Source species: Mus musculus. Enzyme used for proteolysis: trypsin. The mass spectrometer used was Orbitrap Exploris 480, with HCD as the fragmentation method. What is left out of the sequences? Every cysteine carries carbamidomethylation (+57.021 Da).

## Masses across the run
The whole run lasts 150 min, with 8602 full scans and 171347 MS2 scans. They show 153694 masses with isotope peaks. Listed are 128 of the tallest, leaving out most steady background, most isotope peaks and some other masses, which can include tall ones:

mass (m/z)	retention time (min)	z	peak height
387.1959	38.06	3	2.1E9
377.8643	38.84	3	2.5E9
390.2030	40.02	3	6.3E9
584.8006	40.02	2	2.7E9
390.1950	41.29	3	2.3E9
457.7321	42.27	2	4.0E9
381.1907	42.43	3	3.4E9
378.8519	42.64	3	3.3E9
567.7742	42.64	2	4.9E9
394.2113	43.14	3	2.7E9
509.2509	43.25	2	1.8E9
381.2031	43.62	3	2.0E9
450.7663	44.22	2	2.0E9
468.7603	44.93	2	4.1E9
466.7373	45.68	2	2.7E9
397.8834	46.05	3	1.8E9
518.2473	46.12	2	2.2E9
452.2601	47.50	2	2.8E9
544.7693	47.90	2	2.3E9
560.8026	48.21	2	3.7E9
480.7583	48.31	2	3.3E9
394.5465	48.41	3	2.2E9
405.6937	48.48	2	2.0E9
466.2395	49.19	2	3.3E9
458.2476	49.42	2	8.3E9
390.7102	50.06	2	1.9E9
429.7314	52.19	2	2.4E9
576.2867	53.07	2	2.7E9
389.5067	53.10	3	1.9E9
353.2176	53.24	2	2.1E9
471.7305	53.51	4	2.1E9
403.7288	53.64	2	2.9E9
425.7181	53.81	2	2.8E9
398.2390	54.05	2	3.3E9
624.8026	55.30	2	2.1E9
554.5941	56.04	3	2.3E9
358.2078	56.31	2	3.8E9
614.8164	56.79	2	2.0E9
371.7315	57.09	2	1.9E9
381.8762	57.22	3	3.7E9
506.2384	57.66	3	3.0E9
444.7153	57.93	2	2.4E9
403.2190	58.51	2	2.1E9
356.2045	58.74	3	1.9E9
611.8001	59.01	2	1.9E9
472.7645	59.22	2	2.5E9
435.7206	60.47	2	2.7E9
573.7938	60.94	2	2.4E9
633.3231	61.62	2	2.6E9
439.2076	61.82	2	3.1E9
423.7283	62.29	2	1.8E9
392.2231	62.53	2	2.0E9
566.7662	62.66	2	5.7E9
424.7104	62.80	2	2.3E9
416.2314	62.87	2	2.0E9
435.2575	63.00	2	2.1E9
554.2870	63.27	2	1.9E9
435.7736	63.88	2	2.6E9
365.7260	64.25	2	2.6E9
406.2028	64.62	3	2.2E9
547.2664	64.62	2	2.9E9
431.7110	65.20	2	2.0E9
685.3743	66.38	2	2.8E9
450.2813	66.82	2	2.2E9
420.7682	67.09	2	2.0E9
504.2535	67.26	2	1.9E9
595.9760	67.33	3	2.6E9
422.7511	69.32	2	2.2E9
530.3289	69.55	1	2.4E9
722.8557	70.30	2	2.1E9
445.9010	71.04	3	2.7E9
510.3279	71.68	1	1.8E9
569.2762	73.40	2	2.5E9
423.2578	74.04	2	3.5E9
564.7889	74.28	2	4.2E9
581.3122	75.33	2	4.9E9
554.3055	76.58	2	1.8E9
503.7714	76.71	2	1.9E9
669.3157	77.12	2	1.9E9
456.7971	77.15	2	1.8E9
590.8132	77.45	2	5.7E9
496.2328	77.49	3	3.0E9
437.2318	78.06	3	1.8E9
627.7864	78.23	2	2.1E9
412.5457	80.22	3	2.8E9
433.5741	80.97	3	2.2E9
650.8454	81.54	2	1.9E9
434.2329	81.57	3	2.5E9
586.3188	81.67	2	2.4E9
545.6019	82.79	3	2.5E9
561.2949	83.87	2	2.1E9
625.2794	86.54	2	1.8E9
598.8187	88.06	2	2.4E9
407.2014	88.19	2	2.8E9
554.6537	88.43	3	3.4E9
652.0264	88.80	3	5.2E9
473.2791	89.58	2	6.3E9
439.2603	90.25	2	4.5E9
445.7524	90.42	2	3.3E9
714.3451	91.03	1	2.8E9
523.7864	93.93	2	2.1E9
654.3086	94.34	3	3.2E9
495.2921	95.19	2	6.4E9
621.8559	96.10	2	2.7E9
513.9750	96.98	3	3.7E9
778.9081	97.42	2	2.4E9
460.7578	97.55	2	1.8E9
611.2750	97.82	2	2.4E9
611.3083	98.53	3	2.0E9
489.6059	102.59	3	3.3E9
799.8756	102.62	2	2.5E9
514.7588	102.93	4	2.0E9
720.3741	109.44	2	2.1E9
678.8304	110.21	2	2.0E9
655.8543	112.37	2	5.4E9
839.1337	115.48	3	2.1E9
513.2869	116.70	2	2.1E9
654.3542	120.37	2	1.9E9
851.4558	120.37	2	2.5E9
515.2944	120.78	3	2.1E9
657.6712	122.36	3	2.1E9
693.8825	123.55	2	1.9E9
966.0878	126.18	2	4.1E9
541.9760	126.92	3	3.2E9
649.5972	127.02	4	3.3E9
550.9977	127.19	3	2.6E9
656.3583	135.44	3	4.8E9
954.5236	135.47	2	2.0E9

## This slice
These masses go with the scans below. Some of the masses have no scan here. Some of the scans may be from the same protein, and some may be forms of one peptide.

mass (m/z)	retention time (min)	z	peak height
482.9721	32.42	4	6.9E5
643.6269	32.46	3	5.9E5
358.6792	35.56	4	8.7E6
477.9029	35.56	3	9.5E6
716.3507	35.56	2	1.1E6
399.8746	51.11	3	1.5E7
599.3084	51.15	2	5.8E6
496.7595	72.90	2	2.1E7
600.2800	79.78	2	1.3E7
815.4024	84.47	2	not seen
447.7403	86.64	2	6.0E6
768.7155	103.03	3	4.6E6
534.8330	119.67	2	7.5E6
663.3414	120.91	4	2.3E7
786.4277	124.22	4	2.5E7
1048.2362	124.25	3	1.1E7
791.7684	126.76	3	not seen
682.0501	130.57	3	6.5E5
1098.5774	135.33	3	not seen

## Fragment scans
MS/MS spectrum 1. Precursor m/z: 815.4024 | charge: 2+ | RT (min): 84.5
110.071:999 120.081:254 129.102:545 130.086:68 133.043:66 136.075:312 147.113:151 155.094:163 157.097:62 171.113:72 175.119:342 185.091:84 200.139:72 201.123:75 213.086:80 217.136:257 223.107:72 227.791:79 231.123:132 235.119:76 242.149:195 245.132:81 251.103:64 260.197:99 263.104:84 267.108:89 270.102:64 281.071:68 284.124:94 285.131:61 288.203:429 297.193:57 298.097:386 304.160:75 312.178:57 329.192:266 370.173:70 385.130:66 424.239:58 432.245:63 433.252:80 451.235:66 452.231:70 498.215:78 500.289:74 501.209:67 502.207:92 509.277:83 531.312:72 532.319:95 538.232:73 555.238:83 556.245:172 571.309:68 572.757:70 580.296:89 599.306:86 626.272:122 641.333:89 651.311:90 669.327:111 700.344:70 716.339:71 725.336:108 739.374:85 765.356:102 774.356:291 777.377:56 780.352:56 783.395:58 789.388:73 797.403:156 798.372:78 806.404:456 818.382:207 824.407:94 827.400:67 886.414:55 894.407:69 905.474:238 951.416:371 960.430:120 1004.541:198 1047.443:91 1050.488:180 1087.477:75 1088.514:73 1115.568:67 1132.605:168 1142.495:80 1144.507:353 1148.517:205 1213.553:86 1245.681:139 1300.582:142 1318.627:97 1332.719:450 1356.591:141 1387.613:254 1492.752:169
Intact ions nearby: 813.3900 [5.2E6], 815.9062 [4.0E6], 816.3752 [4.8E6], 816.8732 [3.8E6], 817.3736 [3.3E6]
Peak identities: {"y1": 175.119, "y6": 806.404, "y7": 905.474, "y8": 1004.541, "y9": 1132.605, "y10": 1245.681, "y11": 1332.719, "y12": 1492.752, "b2": 298.097, "b3": 385.130, "b4": 498.215, "b5": 626.272, "b6": 725.336, "b7": 824.407, "y6-NH3": 789.388, "y9-NH3": 1115.568, "b8-H2O++": 452.231, "a2": 270.102, "imm. H": 110.071, "imm. C(cam)": 133.043, "imm. Y": 136.075}
First choice: HCSLQVVPEEIYR
Probability: 99%
Source protein: Protein scribble homolog (Scrib, Q80U72)
Further peaks fit a co-eluting peptide: MISSYVGENAEFER (2+), giving b2 245.132, y2 304.160, y5 651.311, y6 765.356, y8 951.416, y9 1050.488, y10 1213.553, y11 1300.582, y12 1387.613

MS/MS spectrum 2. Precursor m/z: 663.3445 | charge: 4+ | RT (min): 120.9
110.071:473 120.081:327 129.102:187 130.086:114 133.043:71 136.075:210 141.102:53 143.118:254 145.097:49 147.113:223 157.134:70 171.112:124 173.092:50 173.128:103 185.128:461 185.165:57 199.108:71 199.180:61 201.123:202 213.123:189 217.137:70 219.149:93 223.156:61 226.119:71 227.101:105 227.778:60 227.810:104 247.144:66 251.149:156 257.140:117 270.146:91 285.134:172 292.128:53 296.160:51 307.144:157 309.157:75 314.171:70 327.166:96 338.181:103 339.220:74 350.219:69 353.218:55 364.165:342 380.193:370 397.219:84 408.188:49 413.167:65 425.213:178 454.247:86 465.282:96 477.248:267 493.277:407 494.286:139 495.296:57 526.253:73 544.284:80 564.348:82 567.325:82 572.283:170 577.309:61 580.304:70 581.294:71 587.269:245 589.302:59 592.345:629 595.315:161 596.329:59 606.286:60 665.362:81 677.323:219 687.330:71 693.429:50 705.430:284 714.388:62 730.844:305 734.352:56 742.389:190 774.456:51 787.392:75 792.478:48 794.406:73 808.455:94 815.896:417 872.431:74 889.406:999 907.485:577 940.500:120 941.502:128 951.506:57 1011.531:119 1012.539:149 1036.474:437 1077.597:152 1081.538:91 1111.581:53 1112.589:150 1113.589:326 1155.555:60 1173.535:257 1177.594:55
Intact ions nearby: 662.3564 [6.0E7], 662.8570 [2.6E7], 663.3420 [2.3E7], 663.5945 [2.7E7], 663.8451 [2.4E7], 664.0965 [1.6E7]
Peak identities: {"y1": 147.113, "y2": 307.144, "y3": 364.165, "y4": 477.248, "y5": 606.286, "y6": 677.323, "y8": 889.406, "y9": 1036.474, "y10": 1173.535, "y10++": 587.269, "y12++": 687.330, "y13++": 730.844, "y14++": 787.392, "y15++": 815.896, "y16++": 872.431, "b3": 380.193, "b4": 493.277, "b4++": 247.144, "b5": 592.345, "b6": 705.430, "b6++": 353.218, "b8": 907.485, "b8++": 454.247, "b10": 1077.597, "y1-H2O": 129.102, "y1-NH3": 130.086, "b7-H2O": 774.456, "a4": 465.282, "a5": 564.348, "internal-IG-CO": 143.118, "internal-IG": 171.112, "internal-LS-CO": 173.128, "internal-LS": 201.123, "internal-HL-CO": 223.156, "internal-HL": 251.149, "internal-HF-CO": 257.140, "internal-HF": 285.134, "internal-AEI-H2O": 296.160, "internal-AEI": 314.171, "internal-SIH": 338.181, "internal-HLV": 350.219, "internal-PDAE": 413.167, "internal-SSIH": 425.213, "internal-PDAEI": 526.253, "imm. H": 110.071, "imm. F": 120.081, "imm. C(cam)": 133.043}
First choice: LEHLVLSDIGLSSIHFPDAEIGCK
Probability: 99%
Source protein: Tubulin-specific chaperone E (Tbce, Q8CIV8)

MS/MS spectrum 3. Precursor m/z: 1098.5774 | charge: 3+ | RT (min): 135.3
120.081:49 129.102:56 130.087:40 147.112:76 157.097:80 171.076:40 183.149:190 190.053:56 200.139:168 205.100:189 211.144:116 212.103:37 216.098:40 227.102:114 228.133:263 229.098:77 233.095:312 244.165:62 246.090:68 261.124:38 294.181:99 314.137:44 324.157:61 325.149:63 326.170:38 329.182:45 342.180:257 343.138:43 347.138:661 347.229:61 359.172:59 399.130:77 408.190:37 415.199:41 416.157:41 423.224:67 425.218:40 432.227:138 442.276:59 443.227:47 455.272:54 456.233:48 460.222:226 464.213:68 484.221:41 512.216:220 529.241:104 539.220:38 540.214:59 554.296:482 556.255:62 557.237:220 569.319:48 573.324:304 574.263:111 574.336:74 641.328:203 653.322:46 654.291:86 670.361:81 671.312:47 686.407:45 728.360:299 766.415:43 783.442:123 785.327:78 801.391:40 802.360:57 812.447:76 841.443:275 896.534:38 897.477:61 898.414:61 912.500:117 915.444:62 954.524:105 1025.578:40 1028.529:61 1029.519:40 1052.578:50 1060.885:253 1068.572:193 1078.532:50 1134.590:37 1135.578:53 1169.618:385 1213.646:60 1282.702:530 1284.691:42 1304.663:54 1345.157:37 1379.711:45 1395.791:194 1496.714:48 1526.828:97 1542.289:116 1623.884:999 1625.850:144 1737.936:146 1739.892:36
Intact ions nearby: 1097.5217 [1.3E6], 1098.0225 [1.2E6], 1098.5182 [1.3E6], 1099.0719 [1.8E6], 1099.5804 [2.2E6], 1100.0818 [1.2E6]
Peak identities: {"y1": 147.112, "y3": 347.229, "y5": 573.324, "y6": 686.407, "y8": 912.500, "y9": 1025.578, "y21++": 1213.646, "y24++": 1379.711, "y27++": 1542.289, "y27+++": 1028.529, "b2": 211.144, "b23++": 1304.663, "y1-H2O": 129.102, "y1-NH3": 130.087, "a2": 183.149, "imm. F": 120.081}
First choice: LPPEVANFMQLVELDVSRN[Deamidated]DIPEIPESIK
Probability: 35%
Also possible: LPPEVANFMQ[Deamidated]LVELDVSRNDIPEIPESIK, probability 20%; LPPEVAN[Deamidated]FMQLVELDVSRNDIPEIPESIK, probability 10%; LPPEVANFMQLVELDVSRNDIPEIPESIK at M+1, probability 10%
Source protein: Protein scribble homolog (Scrib, Q80U72), if the peptide is right

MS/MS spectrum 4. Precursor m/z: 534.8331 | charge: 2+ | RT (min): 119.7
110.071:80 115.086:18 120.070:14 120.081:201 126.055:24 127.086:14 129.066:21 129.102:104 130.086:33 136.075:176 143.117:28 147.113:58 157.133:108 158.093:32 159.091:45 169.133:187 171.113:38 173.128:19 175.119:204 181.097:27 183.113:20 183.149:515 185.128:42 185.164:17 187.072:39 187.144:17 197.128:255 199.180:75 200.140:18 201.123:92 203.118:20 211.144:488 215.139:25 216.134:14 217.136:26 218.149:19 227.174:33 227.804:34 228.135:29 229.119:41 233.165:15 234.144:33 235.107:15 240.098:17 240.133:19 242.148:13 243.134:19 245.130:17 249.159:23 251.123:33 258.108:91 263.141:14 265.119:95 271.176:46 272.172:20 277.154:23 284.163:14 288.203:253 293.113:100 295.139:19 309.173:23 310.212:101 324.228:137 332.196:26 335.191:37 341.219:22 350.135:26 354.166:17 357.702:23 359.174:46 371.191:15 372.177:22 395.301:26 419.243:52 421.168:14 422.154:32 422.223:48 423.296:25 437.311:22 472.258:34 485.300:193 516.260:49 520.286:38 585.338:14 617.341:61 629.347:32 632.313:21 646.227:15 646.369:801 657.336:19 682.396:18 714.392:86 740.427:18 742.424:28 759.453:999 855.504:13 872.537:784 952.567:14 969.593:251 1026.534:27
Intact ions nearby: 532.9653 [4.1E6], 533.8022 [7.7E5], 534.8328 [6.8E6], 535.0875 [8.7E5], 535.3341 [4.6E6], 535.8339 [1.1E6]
Peak identities: {"y1": 175.119, "y2": 288.203, "y3": 419.243, "y5": 646.369, "y6": 759.453, "y7": 872.537, "y8": 969.593, "y8++": 485.300, "b2": 197.128, "b3": 310.212, "b4": 423.296, "y1-NH3": 158.093, "y2-NH3": 271.176, "y4-NH3": 516.260, "y5-NH3": 629.347, "y6-NH3": 742.424, "y7-NH3": 855.504, "y8-NH3": 952.567, "a2": 169.133, "a4": 395.301, "internal-PL-CO": 183.149, "internal-LI-CO": 199.180, "internal-LN-CO": 200.140, "internal-PL": 211.144, "internal-MI-CO": 217.136, "internal-LI": 227.174, "internal-LN": 228.135, "internal-MI": 245.130, "internal-PLI": 324.228, "internal-ILN": 341.219, "internal-LNM": 359.174, "internal-PLIL": 437.311, "internal-ILNM": 472.258, "internal-PLILNM": 682.396}
First choice: VPLILNMIR
Probability: 99%
Source protein: Mediator of RNA polymerase II transcription subunit 1 (Med1, Q925J9)

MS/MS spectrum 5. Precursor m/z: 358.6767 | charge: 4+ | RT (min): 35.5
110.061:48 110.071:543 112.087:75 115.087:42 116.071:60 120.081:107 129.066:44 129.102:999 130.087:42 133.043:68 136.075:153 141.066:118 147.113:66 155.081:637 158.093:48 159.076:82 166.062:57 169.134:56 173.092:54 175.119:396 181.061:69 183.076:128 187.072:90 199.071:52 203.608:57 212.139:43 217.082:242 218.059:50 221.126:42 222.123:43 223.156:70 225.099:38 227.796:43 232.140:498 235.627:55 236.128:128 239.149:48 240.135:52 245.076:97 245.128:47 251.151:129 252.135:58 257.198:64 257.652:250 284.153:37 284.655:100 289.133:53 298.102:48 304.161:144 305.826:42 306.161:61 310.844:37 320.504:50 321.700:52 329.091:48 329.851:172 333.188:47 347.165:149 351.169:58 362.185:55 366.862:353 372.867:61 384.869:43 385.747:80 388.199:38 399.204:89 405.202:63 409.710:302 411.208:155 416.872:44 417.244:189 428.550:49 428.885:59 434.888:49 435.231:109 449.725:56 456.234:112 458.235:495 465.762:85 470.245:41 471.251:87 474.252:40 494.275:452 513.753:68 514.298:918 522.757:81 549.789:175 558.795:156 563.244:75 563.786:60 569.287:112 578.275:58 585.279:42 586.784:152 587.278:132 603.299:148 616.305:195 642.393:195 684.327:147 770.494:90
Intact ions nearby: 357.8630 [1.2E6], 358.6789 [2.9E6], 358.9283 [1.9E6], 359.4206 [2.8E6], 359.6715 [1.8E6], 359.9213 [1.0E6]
Peak identities: {"y1": 175.119, "y2": 304.161, "y3": 417.244, "y4": 514.298, "y4++": 257.652, "y5": 642.393, "y5++": 321.700, "y6": 770.494, "y6++": 385.747, "y7++": 465.762, "y7+++": 310.844, "y8++": 494.275, "y8+++": 329.851, "y9++": 558.795, "y9+++": 372.867, "y10++": 616.305, "y10+++": 411.208, "y11+++": 434.888, "y1-NH3": 158.093, "y9-H2O++": 549.789, "b2-H2O": 183.076, "b3-H2O": 298.102, "a2": 173.092, "internal-GCKK": 474.252, "imm. R-NH3": 112.087, "imm. C(cam)": 133.043}
First choice: EADEGCKKPLER
Probability: 99%
Source protein: Regulation of nuclear pre-mRNA domain-containing protein 1B (Rprd1b, Q9CSU0)

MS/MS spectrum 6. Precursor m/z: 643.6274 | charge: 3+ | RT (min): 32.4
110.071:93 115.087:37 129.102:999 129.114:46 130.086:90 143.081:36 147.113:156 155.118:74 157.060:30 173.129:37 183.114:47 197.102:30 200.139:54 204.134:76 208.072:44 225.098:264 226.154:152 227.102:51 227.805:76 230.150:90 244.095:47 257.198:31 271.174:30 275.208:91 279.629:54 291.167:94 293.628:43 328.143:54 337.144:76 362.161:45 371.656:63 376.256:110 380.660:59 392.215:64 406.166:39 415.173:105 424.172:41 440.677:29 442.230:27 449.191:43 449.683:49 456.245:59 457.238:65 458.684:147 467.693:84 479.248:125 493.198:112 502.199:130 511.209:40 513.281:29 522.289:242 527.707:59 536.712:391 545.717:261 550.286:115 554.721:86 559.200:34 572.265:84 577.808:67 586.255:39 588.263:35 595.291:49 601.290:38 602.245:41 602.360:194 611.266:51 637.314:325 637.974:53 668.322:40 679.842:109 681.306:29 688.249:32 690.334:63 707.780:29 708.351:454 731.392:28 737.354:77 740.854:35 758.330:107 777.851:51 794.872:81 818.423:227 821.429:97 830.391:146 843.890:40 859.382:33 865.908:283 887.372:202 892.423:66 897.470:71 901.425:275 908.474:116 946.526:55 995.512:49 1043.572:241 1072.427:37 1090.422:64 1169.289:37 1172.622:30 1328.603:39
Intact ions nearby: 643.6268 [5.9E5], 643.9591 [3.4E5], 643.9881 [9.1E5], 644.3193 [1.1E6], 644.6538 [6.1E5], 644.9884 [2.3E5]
Peak identities: {"y1": 147.113, "y2": 204.134, "y3": 291.167, "y4": 392.215, "y5": 479.248, "y6": 550.286, "y7": 637.314, "y8": 708.351, "y9": 821.429, "y10": 908.474, "y11": 995.512, "y16++": 740.854, "b2": 225.098, "b3": 362.161, "b4": 449.191, "b5": 586.255, "b5++": 293.628, "b6++": 337.144, "b7++": 380.660, "b8++": 424.172, "b9++": 467.693, "b10++": 511.209, "b11++": 554.721, "b12++": 611.266, "y1-H2O": 129.102, "y1-NH3": 130.086, "y8-H2O": 690.334, "y18-H2O++": 843.890, "b6-H2O++": 328.143, "b7-H2O++": 371.656, "b8-H2O++": 415.173, "b9-H2O++": 458.684, "b10-H2O++": 502.199, "b11-H2O": 1090.422, "b11-H2O++": 545.717, "b14-H2O++": 681.306, "a2": 197.102, "imm. H": 110.071}
First choice: SHHSHSSSSSSLASASTSGK
Probability: 99%
Source protein: Mediator of RNA polymerase II transcription subunit 1 (Med1, Q925J9)

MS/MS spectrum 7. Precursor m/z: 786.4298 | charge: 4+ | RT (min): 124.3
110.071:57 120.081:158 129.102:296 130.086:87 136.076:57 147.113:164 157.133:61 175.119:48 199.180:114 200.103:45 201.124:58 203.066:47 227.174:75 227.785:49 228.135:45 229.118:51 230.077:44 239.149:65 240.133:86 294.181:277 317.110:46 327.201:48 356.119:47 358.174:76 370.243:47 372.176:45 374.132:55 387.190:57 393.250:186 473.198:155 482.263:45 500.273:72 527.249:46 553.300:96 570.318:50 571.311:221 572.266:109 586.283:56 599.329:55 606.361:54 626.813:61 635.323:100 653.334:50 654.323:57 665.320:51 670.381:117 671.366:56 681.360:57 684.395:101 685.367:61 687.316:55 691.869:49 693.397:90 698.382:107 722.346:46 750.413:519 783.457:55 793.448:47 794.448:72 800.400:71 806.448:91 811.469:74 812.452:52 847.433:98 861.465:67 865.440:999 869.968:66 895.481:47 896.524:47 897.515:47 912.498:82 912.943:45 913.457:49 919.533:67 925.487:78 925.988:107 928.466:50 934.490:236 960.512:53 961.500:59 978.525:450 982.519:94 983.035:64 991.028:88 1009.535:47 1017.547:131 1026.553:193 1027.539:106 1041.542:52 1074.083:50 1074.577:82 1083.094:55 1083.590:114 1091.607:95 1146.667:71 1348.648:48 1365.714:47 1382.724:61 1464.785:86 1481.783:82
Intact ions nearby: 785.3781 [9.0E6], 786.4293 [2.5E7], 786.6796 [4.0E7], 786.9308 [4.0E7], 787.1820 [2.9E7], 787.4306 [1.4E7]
Peak identities: {"y1": 147.113, "y2": 294.181, "y3": 393.250, "y5": 606.361, "y6": 693.397, "y7": 750.413, "y8": 865.440, "y9": 978.525, "y10": 1091.607, "b3": 370.243, "b5": 570.318, "b6": 698.382, "b7": 811.469, "b11++": 635.323, "b12": 1382.724, "b12++": 691.869, "b13": 1481.783, "b15++": 869.968, "b16++": 934.490, "b17++": 991.028, "b18++": 1026.553, "b19++": 1083.094, "y1-H2O": 129.102, "y1-NH3": 130.086, "y8-H2O": 847.433, "y9-H2O": 960.512, "y9-NH3": 961.500, "y10-NH3": 1074.577, "b2-H2O": 239.149, "b2-NH3": 240.133, "b2-H2O++": 120.081, "b4-NH3": 482.263, "b5-NH3": 553.300, "b6-NH3": 681.360, "b7-H2O": 793.448, "b7-NH3": 794.448, "b8-NH3": 895.481, "b11-NH3++": 626.813, "b12-NH3": 1365.714, "b15-NH3++": 861.465, "b16-H2O++": 925.487, "b16-NH3++": 925.988, "b17-NH3++": 982.519, "b18-H2O++": 1017.547, "b19-H2O++": 1074.083, "internal-LL-CO": 199.180, "internal-AQ": 200.103, "internal-LD-CO": 201.124, "internal-LL": 227.174, "internal-NI": 228.135, "internal-LD": 229.118, "internal-GSNV": 358.174, "internal-EEL": 372.176, "internal-DGSN": 374.132, "internal-KEE": 387.190, "internal-KEEL": 500.273, "b19++ iso1": 1083.590}
First choice: QKLEAQLTENNIVKEELALLDGSNVVFK
Probability: 99%
Source protein: Prefoldin subunit 6 (Pfdn6, Q03958)
Further peaks fit a co-eluting peptide: VINVNLIGTFNVIR (2+), giving y1 175.119, b3 327.201, y7 806.448, y8 919.533, y10 1146.667

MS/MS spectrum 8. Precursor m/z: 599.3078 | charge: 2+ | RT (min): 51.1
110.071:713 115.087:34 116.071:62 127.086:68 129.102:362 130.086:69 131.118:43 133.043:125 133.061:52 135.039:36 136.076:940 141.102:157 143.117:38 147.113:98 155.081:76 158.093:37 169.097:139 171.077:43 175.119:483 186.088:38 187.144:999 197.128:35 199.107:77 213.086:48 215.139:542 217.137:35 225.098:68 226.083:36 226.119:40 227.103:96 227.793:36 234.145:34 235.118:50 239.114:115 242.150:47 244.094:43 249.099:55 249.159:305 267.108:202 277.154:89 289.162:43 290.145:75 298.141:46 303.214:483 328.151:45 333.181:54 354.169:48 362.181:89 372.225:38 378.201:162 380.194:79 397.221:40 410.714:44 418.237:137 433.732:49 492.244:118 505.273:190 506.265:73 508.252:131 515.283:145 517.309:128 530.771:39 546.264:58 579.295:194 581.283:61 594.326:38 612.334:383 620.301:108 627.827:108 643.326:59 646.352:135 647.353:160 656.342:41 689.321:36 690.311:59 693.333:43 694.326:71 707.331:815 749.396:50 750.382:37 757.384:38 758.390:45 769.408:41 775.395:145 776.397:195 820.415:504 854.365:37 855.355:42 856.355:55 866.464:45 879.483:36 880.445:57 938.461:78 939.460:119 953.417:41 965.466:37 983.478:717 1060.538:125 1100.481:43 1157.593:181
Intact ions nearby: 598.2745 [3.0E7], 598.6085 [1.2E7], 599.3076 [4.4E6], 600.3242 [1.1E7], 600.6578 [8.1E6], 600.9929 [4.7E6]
Peak identities: {"y1": 175.119, "y2": 303.214, "y3": 418.237, "y4": 505.273, "y5": 620.301, "y6": 707.331, "y6++": 354.169, "y7": 820.415, "y7++": 410.714, "y8": 983.478, "y8++": 492.244, "b2": 215.139, "b3": 378.201, "y1-NH3": 158.093, "y6-H2O": 689.321, "y6-NH3": 690.311, "y8-H2O": 965.466, "b2-H2O": 197.128, "a2": 187.144, "internal-LY-CO": 249.159, "internal-LY": 277.154, "imm. Y": 136.076}
First choice: TLYISDSDKR
Probability: 99%
Source protein: Recombining binding protein suppressor of hairless (Rbpj, P31266)

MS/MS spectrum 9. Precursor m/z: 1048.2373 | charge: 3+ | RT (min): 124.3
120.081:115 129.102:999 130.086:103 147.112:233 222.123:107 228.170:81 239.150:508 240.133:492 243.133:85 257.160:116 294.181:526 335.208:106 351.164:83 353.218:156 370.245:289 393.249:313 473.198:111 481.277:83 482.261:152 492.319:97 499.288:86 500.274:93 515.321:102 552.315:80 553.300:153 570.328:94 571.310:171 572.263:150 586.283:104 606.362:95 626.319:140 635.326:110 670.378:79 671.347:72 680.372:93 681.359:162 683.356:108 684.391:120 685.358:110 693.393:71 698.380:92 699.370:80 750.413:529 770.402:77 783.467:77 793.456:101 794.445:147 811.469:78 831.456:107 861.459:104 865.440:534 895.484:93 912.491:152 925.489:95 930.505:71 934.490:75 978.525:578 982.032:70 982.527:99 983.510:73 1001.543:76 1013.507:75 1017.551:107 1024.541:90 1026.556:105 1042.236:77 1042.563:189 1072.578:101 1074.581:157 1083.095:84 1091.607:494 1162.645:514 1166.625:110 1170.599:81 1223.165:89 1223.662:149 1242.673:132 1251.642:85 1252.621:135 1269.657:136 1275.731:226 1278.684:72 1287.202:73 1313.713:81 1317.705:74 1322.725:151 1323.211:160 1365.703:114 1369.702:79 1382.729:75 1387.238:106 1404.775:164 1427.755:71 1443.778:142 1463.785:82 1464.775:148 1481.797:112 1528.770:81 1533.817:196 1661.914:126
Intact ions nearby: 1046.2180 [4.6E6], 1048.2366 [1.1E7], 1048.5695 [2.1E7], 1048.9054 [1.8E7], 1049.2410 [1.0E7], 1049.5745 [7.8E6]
The same neutral mass as scan 7, in a different charge state and at about the same time. Shared peaks include scan 7's y2, y3, y5, y6, y7, y8, y9 and y10.
Peak identities: {"y1": 147.112, "y2": 294.181, "y3": 393.249, "y4": 492.319, "y5": 606.362, "y6": 693.393, "y7": 750.413, "y8": 865.440, "y9": 978.525, "y10": 1091.607, "y11": 1162.645, "y12": 1275.731, "y13": 1404.775, "y14": 1533.817, "y15": 1661.914, "y15++": 831.456, "y21++": 1166.625, "y22++": 1223.165, "y23++": 1287.202, "y24++": 1322.725, "y25++": 1387.238, "y26++": 1443.778, "b2": 257.160, "b3": 370.245, "b4": 499.288, "b5": 570.328, "b6": 698.380, "b7": 811.469, "b11++": 635.326, "b12": 1382.729, "b13": 1481.797, "b16++": 934.490, "b18++": 1026.556, "b19++": 1083.095, "y1-H2O": 129.102, "y1-NH3": 130.086, "y10-NH3": 1074.581, "y23-NH3++": 1278.684, "y24-H2O++": 1313.713, "b2-H2O": 239.150, "b2-NH3": 240.133, "b2-H2O++": 120.081, "b3-NH3": 353.218, "b4-H2O": 481.277, "b4-NH3": 482.261, "b5-H2O": 552.315, "b5-NH3": 553.300, "b6-H2O": 680.372, "b6-NH3": 681.359, "b7-H2O": 793.456, "b7-NH3": 794.445, "b8-NH3": 895.484, "b9-NH3": 1024.541, "b11-H2O": 1251.642, "b11-NH3": 1252.621, "b11-H2O++": 626.319, "b12-NH3": 1365.703, "b12-NH3++": 683.356, "b13-H2O": 1463.785, "b13-NH3": 1464.775, "b15-NH3++": 861.459, "b16-H2O++": 925.489, "b17-H2O++": 982.032, "b17-NH3++": 982.527, "b18-H2O++": 1017.551, "a7": 783.467, "prec-H2O+++": 1042.236, "prec-NH3+++": 1042.563, "internal-VK": 228.170, "internal-LE": 243.133, "internal-KEEL": 500.274, "y22++ iso1": 1223.662}
First choice: QKLEAQLTENNIVKEELALLDGSNVVFK
Probability: 99%
Source protein: Prefoldin subunit 6 (Pfdn6, Q03958)

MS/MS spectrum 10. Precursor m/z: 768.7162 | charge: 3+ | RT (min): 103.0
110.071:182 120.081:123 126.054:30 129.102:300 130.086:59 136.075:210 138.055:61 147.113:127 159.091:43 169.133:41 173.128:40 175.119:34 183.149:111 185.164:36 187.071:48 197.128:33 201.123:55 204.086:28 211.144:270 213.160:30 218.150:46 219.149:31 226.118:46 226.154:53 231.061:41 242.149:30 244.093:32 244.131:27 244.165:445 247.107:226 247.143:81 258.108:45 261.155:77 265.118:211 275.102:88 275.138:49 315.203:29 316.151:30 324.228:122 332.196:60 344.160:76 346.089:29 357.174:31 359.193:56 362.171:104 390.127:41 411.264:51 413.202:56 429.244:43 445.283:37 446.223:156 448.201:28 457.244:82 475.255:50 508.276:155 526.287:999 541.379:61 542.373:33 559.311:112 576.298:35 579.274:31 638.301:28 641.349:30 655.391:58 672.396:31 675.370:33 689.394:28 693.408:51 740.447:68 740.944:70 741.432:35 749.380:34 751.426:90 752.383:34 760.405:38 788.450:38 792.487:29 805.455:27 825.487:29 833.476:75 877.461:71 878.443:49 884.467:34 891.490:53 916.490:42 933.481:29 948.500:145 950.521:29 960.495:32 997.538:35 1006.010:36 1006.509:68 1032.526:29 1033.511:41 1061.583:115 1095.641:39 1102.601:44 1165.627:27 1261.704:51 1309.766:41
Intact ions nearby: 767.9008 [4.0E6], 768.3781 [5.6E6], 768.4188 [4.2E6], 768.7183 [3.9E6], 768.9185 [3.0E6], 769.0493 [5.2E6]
Peak identities: -
First choice: no peptide assigned

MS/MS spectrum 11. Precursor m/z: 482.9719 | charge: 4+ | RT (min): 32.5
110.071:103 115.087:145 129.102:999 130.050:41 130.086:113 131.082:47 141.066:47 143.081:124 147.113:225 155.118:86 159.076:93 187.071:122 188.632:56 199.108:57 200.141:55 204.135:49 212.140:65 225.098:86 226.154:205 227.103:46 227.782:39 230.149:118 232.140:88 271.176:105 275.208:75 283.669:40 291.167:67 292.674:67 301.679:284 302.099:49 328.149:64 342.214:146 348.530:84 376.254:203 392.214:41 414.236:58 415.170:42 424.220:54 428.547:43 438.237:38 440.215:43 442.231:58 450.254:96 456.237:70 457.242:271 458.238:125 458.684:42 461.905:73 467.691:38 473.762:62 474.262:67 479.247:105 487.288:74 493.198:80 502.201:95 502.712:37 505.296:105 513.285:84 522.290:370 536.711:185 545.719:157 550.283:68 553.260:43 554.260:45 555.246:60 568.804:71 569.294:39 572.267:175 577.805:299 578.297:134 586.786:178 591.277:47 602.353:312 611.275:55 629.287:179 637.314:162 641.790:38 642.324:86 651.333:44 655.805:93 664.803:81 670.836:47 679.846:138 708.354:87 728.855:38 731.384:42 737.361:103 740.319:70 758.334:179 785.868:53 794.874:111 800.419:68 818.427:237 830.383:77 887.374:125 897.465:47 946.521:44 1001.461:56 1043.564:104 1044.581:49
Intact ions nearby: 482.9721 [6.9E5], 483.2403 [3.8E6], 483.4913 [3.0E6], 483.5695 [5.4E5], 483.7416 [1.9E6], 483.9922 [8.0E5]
Same neutral mass as scan 6, in a different charge state and at about the same time. The peaks in common include scan 6's y1, y2, y3, y4, y5, y6, y7 and y8.
Peak identities: {"y1": 147.113, "y2": 204.135, "y3": 291.167, "y4": 392.214, "y5": 479.247, "y6": 550.283, "y7": 637.314, "y8": 708.354, "b2": 225.098, "b9++": 467.691, "y1-H2O": 129.102, "y1-NH3": 130.086, "b8-H2O++": 415.170, "b9-H2O++": 458.684, "b10-H2O++": 502.201, "b11-H2O++": 545.719, "imm. H": 110.071}
First choice: SHHSHSSSSSSLASASTSGK
Probability: 90%
Source protein: Mediator of RNA polymerase II transcription subunit 1 (Med1, Q925J9)

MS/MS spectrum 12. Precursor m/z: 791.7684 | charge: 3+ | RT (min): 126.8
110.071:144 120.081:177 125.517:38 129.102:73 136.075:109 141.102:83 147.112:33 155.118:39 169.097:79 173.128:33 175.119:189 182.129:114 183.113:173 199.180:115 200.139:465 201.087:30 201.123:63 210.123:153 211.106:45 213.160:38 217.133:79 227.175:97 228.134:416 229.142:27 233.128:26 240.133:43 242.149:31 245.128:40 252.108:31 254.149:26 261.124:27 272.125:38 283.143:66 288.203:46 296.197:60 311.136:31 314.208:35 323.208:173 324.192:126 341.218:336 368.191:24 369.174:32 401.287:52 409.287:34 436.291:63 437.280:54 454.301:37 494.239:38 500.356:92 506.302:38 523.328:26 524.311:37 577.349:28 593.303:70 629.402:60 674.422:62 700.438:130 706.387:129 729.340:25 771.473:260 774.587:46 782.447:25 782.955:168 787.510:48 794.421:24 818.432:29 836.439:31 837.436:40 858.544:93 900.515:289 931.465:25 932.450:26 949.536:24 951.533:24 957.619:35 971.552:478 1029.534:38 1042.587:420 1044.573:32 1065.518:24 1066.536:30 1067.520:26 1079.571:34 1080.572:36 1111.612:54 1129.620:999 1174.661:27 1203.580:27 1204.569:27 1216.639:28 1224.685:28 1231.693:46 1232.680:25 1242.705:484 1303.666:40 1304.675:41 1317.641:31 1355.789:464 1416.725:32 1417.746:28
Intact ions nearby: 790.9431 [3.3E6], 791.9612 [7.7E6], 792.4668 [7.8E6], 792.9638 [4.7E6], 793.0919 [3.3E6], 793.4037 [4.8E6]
Peak identities: {"y1": 175.119, "y2": 288.203, "y6": 674.422, "y7": 787.510, "y8": 858.544, "y9": 957.619, "y11": 1174.661, "y12": 1231.693, "b2": 252.108, "b4": 494.239, "b5": 593.303, "b6": 706.387, "b9": 1029.534, "imm. H": 110.071}
First choice: NHLEVLPPEIGGCVALSVLSLR
Probability: 90%
Source protein: Protein scribble homolog (Scrib, Q80U72)
Further peaks fit a co-eluting peptide: QVLLSAAEAAEVILR (2+), giving b2 228.134, b3 341.218, y3 401.287, b4 454.301, y4 500.356, y5 629.402, y6 700.438, y7 771.473, y8 900.515, y9 971.552, y10 1042.587, y11 1129.620, y12 1242.705, y13 1355.789

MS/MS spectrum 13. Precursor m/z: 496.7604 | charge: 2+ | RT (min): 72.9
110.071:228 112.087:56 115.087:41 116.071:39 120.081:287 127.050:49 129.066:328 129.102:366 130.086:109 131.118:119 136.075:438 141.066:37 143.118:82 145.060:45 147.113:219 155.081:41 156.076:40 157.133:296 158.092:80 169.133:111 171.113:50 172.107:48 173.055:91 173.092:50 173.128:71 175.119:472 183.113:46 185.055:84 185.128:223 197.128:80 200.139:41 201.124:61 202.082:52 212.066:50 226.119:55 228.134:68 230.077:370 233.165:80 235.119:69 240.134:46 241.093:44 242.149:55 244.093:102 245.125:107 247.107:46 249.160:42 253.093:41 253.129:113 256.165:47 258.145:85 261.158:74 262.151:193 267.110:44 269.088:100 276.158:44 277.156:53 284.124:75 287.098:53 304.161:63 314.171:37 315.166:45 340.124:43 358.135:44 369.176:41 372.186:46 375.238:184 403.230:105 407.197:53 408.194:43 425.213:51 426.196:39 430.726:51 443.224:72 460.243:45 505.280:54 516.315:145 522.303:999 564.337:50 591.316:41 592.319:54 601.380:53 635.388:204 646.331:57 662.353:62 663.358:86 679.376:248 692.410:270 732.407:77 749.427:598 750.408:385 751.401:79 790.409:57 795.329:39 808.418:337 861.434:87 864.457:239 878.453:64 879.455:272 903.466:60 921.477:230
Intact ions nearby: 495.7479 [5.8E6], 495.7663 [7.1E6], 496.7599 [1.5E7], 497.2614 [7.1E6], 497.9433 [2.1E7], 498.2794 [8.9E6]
Peak identities: {"y1": 175.119, "y2": 262.151, "y3": 375.238, "y4": 522.303, "y5": 635.388, "y6": 692.410, "y7": 749.427, "y8": 864.457, "y9": 921.477, "b2": 129.066, "b3": 244.093, "b5": 358.135, "y1-NH3": 158.092, "y2-NH3": 245.125, "y4-NH3": 505.280, "y7-NH3": 732.407, "y9-H2O": 903.466, "b5-H2O": 340.124, "internal-GGI": 228.134, "internal-GDG": 230.077, "internal-GDGG": 287.098, "imm. R-NH3": 112.087, "imm. F": 120.081}
First choice: AGDGGIFISR
Probability: 99%
Source protein: Protein scribble homolog (Scrib, Q80U72)

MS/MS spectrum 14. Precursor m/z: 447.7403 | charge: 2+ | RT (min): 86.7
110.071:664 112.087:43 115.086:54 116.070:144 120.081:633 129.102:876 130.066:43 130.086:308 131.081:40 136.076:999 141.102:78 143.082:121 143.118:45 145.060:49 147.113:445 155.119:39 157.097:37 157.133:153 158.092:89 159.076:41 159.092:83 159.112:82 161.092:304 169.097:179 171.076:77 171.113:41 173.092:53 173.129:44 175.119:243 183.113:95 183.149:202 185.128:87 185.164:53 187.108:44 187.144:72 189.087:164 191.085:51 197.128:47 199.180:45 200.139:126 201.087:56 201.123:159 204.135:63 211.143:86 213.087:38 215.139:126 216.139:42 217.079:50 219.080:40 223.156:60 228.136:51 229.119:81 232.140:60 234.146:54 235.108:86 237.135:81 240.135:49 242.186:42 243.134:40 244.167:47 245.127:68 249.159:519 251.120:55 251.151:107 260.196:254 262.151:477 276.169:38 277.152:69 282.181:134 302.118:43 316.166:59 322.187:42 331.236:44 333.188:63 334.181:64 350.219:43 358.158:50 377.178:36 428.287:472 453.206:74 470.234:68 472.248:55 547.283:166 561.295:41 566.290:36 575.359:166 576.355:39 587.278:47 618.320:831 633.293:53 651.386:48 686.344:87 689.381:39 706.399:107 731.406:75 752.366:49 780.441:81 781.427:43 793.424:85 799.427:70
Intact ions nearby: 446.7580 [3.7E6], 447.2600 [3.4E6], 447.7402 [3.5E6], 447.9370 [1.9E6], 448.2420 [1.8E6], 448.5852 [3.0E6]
Peak identities: {"y1": 147.113, "y2": 260.196, "y3": 331.236, "y4": 428.287, "y5": 575.359, "y6": 706.399, "y7": 793.424, "b2": 189.087, "y1-H2O": 129.102, "y1-NH3": 130.086, "y2-H2O": 242.186, "y6-NH3": 689.381, "b2-H2O": 171.076, "b3-H2O": 302.118, "a2": 161.092, "internal-PAL": 282.181, "internal-FPA": 316.166, "imm. F": 120.081}
First choice: TSMFPALK
Probability: 99%
Source protein: Tubulin-specific chaperone E (Tbce, Q8CIV8)

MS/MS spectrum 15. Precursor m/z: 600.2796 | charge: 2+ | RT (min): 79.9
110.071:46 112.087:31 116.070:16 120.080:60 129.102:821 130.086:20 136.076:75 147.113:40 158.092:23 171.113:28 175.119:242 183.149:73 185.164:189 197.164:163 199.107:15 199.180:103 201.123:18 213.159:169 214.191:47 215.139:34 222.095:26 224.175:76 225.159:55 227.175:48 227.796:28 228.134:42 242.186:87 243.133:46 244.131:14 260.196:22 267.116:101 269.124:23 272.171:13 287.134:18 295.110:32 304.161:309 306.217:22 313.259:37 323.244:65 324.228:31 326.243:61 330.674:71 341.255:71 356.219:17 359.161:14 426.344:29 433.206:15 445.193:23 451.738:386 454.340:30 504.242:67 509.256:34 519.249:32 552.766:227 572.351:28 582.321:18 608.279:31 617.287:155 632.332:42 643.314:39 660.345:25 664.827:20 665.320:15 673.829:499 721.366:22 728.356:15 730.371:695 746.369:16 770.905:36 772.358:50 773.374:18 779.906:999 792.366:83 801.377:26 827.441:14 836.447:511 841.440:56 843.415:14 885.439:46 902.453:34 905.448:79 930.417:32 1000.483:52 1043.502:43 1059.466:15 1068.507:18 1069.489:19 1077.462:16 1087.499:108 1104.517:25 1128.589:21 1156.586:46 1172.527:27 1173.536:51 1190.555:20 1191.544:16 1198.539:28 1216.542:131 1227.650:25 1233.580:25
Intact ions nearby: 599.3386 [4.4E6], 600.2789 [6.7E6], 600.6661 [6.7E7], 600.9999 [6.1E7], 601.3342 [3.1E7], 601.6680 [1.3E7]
Peak identities: {"y1": 175.119, "y2": 304.161, "y4": 519.249, "y5": 632.332, "y6": 792.366, "y7": 905.448, "y8": 1068.507, "b2": 295.110, "y1-NH3": 158.092, "y2-NH3": 287.134, "a2": 267.116, "imm. R-NH3": 112.087, "imm. Y": 136.076}
First choice: MYLCLSQER
Probability: 90%
Source protein: Recombining binding protein suppressor of hairless (Rbpj, P31266)

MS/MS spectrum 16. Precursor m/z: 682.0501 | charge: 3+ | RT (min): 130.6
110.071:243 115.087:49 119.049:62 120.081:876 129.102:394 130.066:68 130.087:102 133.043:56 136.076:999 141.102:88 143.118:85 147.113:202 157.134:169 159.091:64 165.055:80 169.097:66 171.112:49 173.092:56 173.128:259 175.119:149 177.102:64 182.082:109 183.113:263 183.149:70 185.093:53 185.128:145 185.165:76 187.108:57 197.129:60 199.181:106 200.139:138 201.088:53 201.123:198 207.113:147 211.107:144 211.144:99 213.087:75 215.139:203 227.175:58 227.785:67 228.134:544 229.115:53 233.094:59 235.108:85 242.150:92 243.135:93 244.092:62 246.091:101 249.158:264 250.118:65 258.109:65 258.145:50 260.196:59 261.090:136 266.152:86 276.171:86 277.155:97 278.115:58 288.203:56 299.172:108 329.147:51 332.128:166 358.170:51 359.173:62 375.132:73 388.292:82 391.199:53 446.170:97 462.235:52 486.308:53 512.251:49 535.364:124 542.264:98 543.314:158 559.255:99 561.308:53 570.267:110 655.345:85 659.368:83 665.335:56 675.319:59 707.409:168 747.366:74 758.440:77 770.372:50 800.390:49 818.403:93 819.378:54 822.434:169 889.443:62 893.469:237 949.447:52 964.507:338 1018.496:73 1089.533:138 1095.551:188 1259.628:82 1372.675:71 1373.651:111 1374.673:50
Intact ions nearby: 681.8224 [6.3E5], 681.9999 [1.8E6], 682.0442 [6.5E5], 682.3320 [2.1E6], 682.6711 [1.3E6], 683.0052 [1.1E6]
Peak identities: -
First choice: no confident match
Several fragments fit a peptide of similar m/z: LNMEAINYMAADGDFKIK (3+), giving y1 147.113, b2 228.134, y2 260.196, b3 359.173, y3 388.292, y4 535.364, b5 559.255, y6 707.409, y7 822.434, y8 893.469, b8 949.447, y9 964.507, y10 1095.551

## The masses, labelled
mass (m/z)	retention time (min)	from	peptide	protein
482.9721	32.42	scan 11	SHHSHSSSSSSLASASTSGK	Med1
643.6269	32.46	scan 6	SHHSHSSSSSSLASASTSGK	Med1
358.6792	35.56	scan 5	EADEGCKKPLER	Rprd1b
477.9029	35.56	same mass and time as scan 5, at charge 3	EADEGCKKPLER	Rprd1b
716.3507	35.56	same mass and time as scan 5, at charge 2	EADEGCKKPLER	Rprd1b
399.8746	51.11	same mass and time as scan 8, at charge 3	TLYISDSDKR	Rbpj
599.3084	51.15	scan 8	TLYISDSDKR	Rbpj
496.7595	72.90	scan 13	AGDGGIFISR	Scrib
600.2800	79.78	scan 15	MYLCLSQER	Rbpj
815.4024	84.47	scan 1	HCSLQVVPEEIYR	Scrib
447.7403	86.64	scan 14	TSMFPALK	Tbce
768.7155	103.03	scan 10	no label	-
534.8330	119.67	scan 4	VPLILNMIR	Med1
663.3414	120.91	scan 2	LEHLVLSDIGLSSIHFPDAEIGCK	Tbce
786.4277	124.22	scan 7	QKLEAQLTENNIVKEELALLDGSNVVFK	Pfdn6
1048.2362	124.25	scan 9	QKLEAQLTENNIVKEELALLDGSNVVFK	Pfdn6
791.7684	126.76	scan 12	NHLEVLPPEIGGCVALSVLSLR	Scrib
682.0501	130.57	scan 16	no label	-
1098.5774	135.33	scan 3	LPPEVANFMQLVELDVSRN[Deamidated]DIPEIPESIK (only a guess)	Scrib, if the peptide is right

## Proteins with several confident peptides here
- Scans 1, 12 and 13: 3 peptides of Protein scribble homolog (Scrib, Q80U72). These scans cover residues 21-33, 322-343 and 873-882 of its 1665 residues. Scan 3 may belong here too.
- Scans 2 and 14: 2 peptides of Tubulin-specific chaperone E (Tbce, Q8CIV8). These scans cover residues 280-311 of its 524 residues.
- Scans 4, 6 and 11: 2 peptides of Mediator of RNA polymerase II transcription subunit 1 (Med1, Q925J9). These scans cover residues 404-412 and 1096-1115 of its 1575 residues.
- Scans 8 and 15: 2 peptides of Recombining binding protein suppressor of hairless (Rbpj, P31266). These scans cover residues 153-162 and 322-330 of its 526 residues.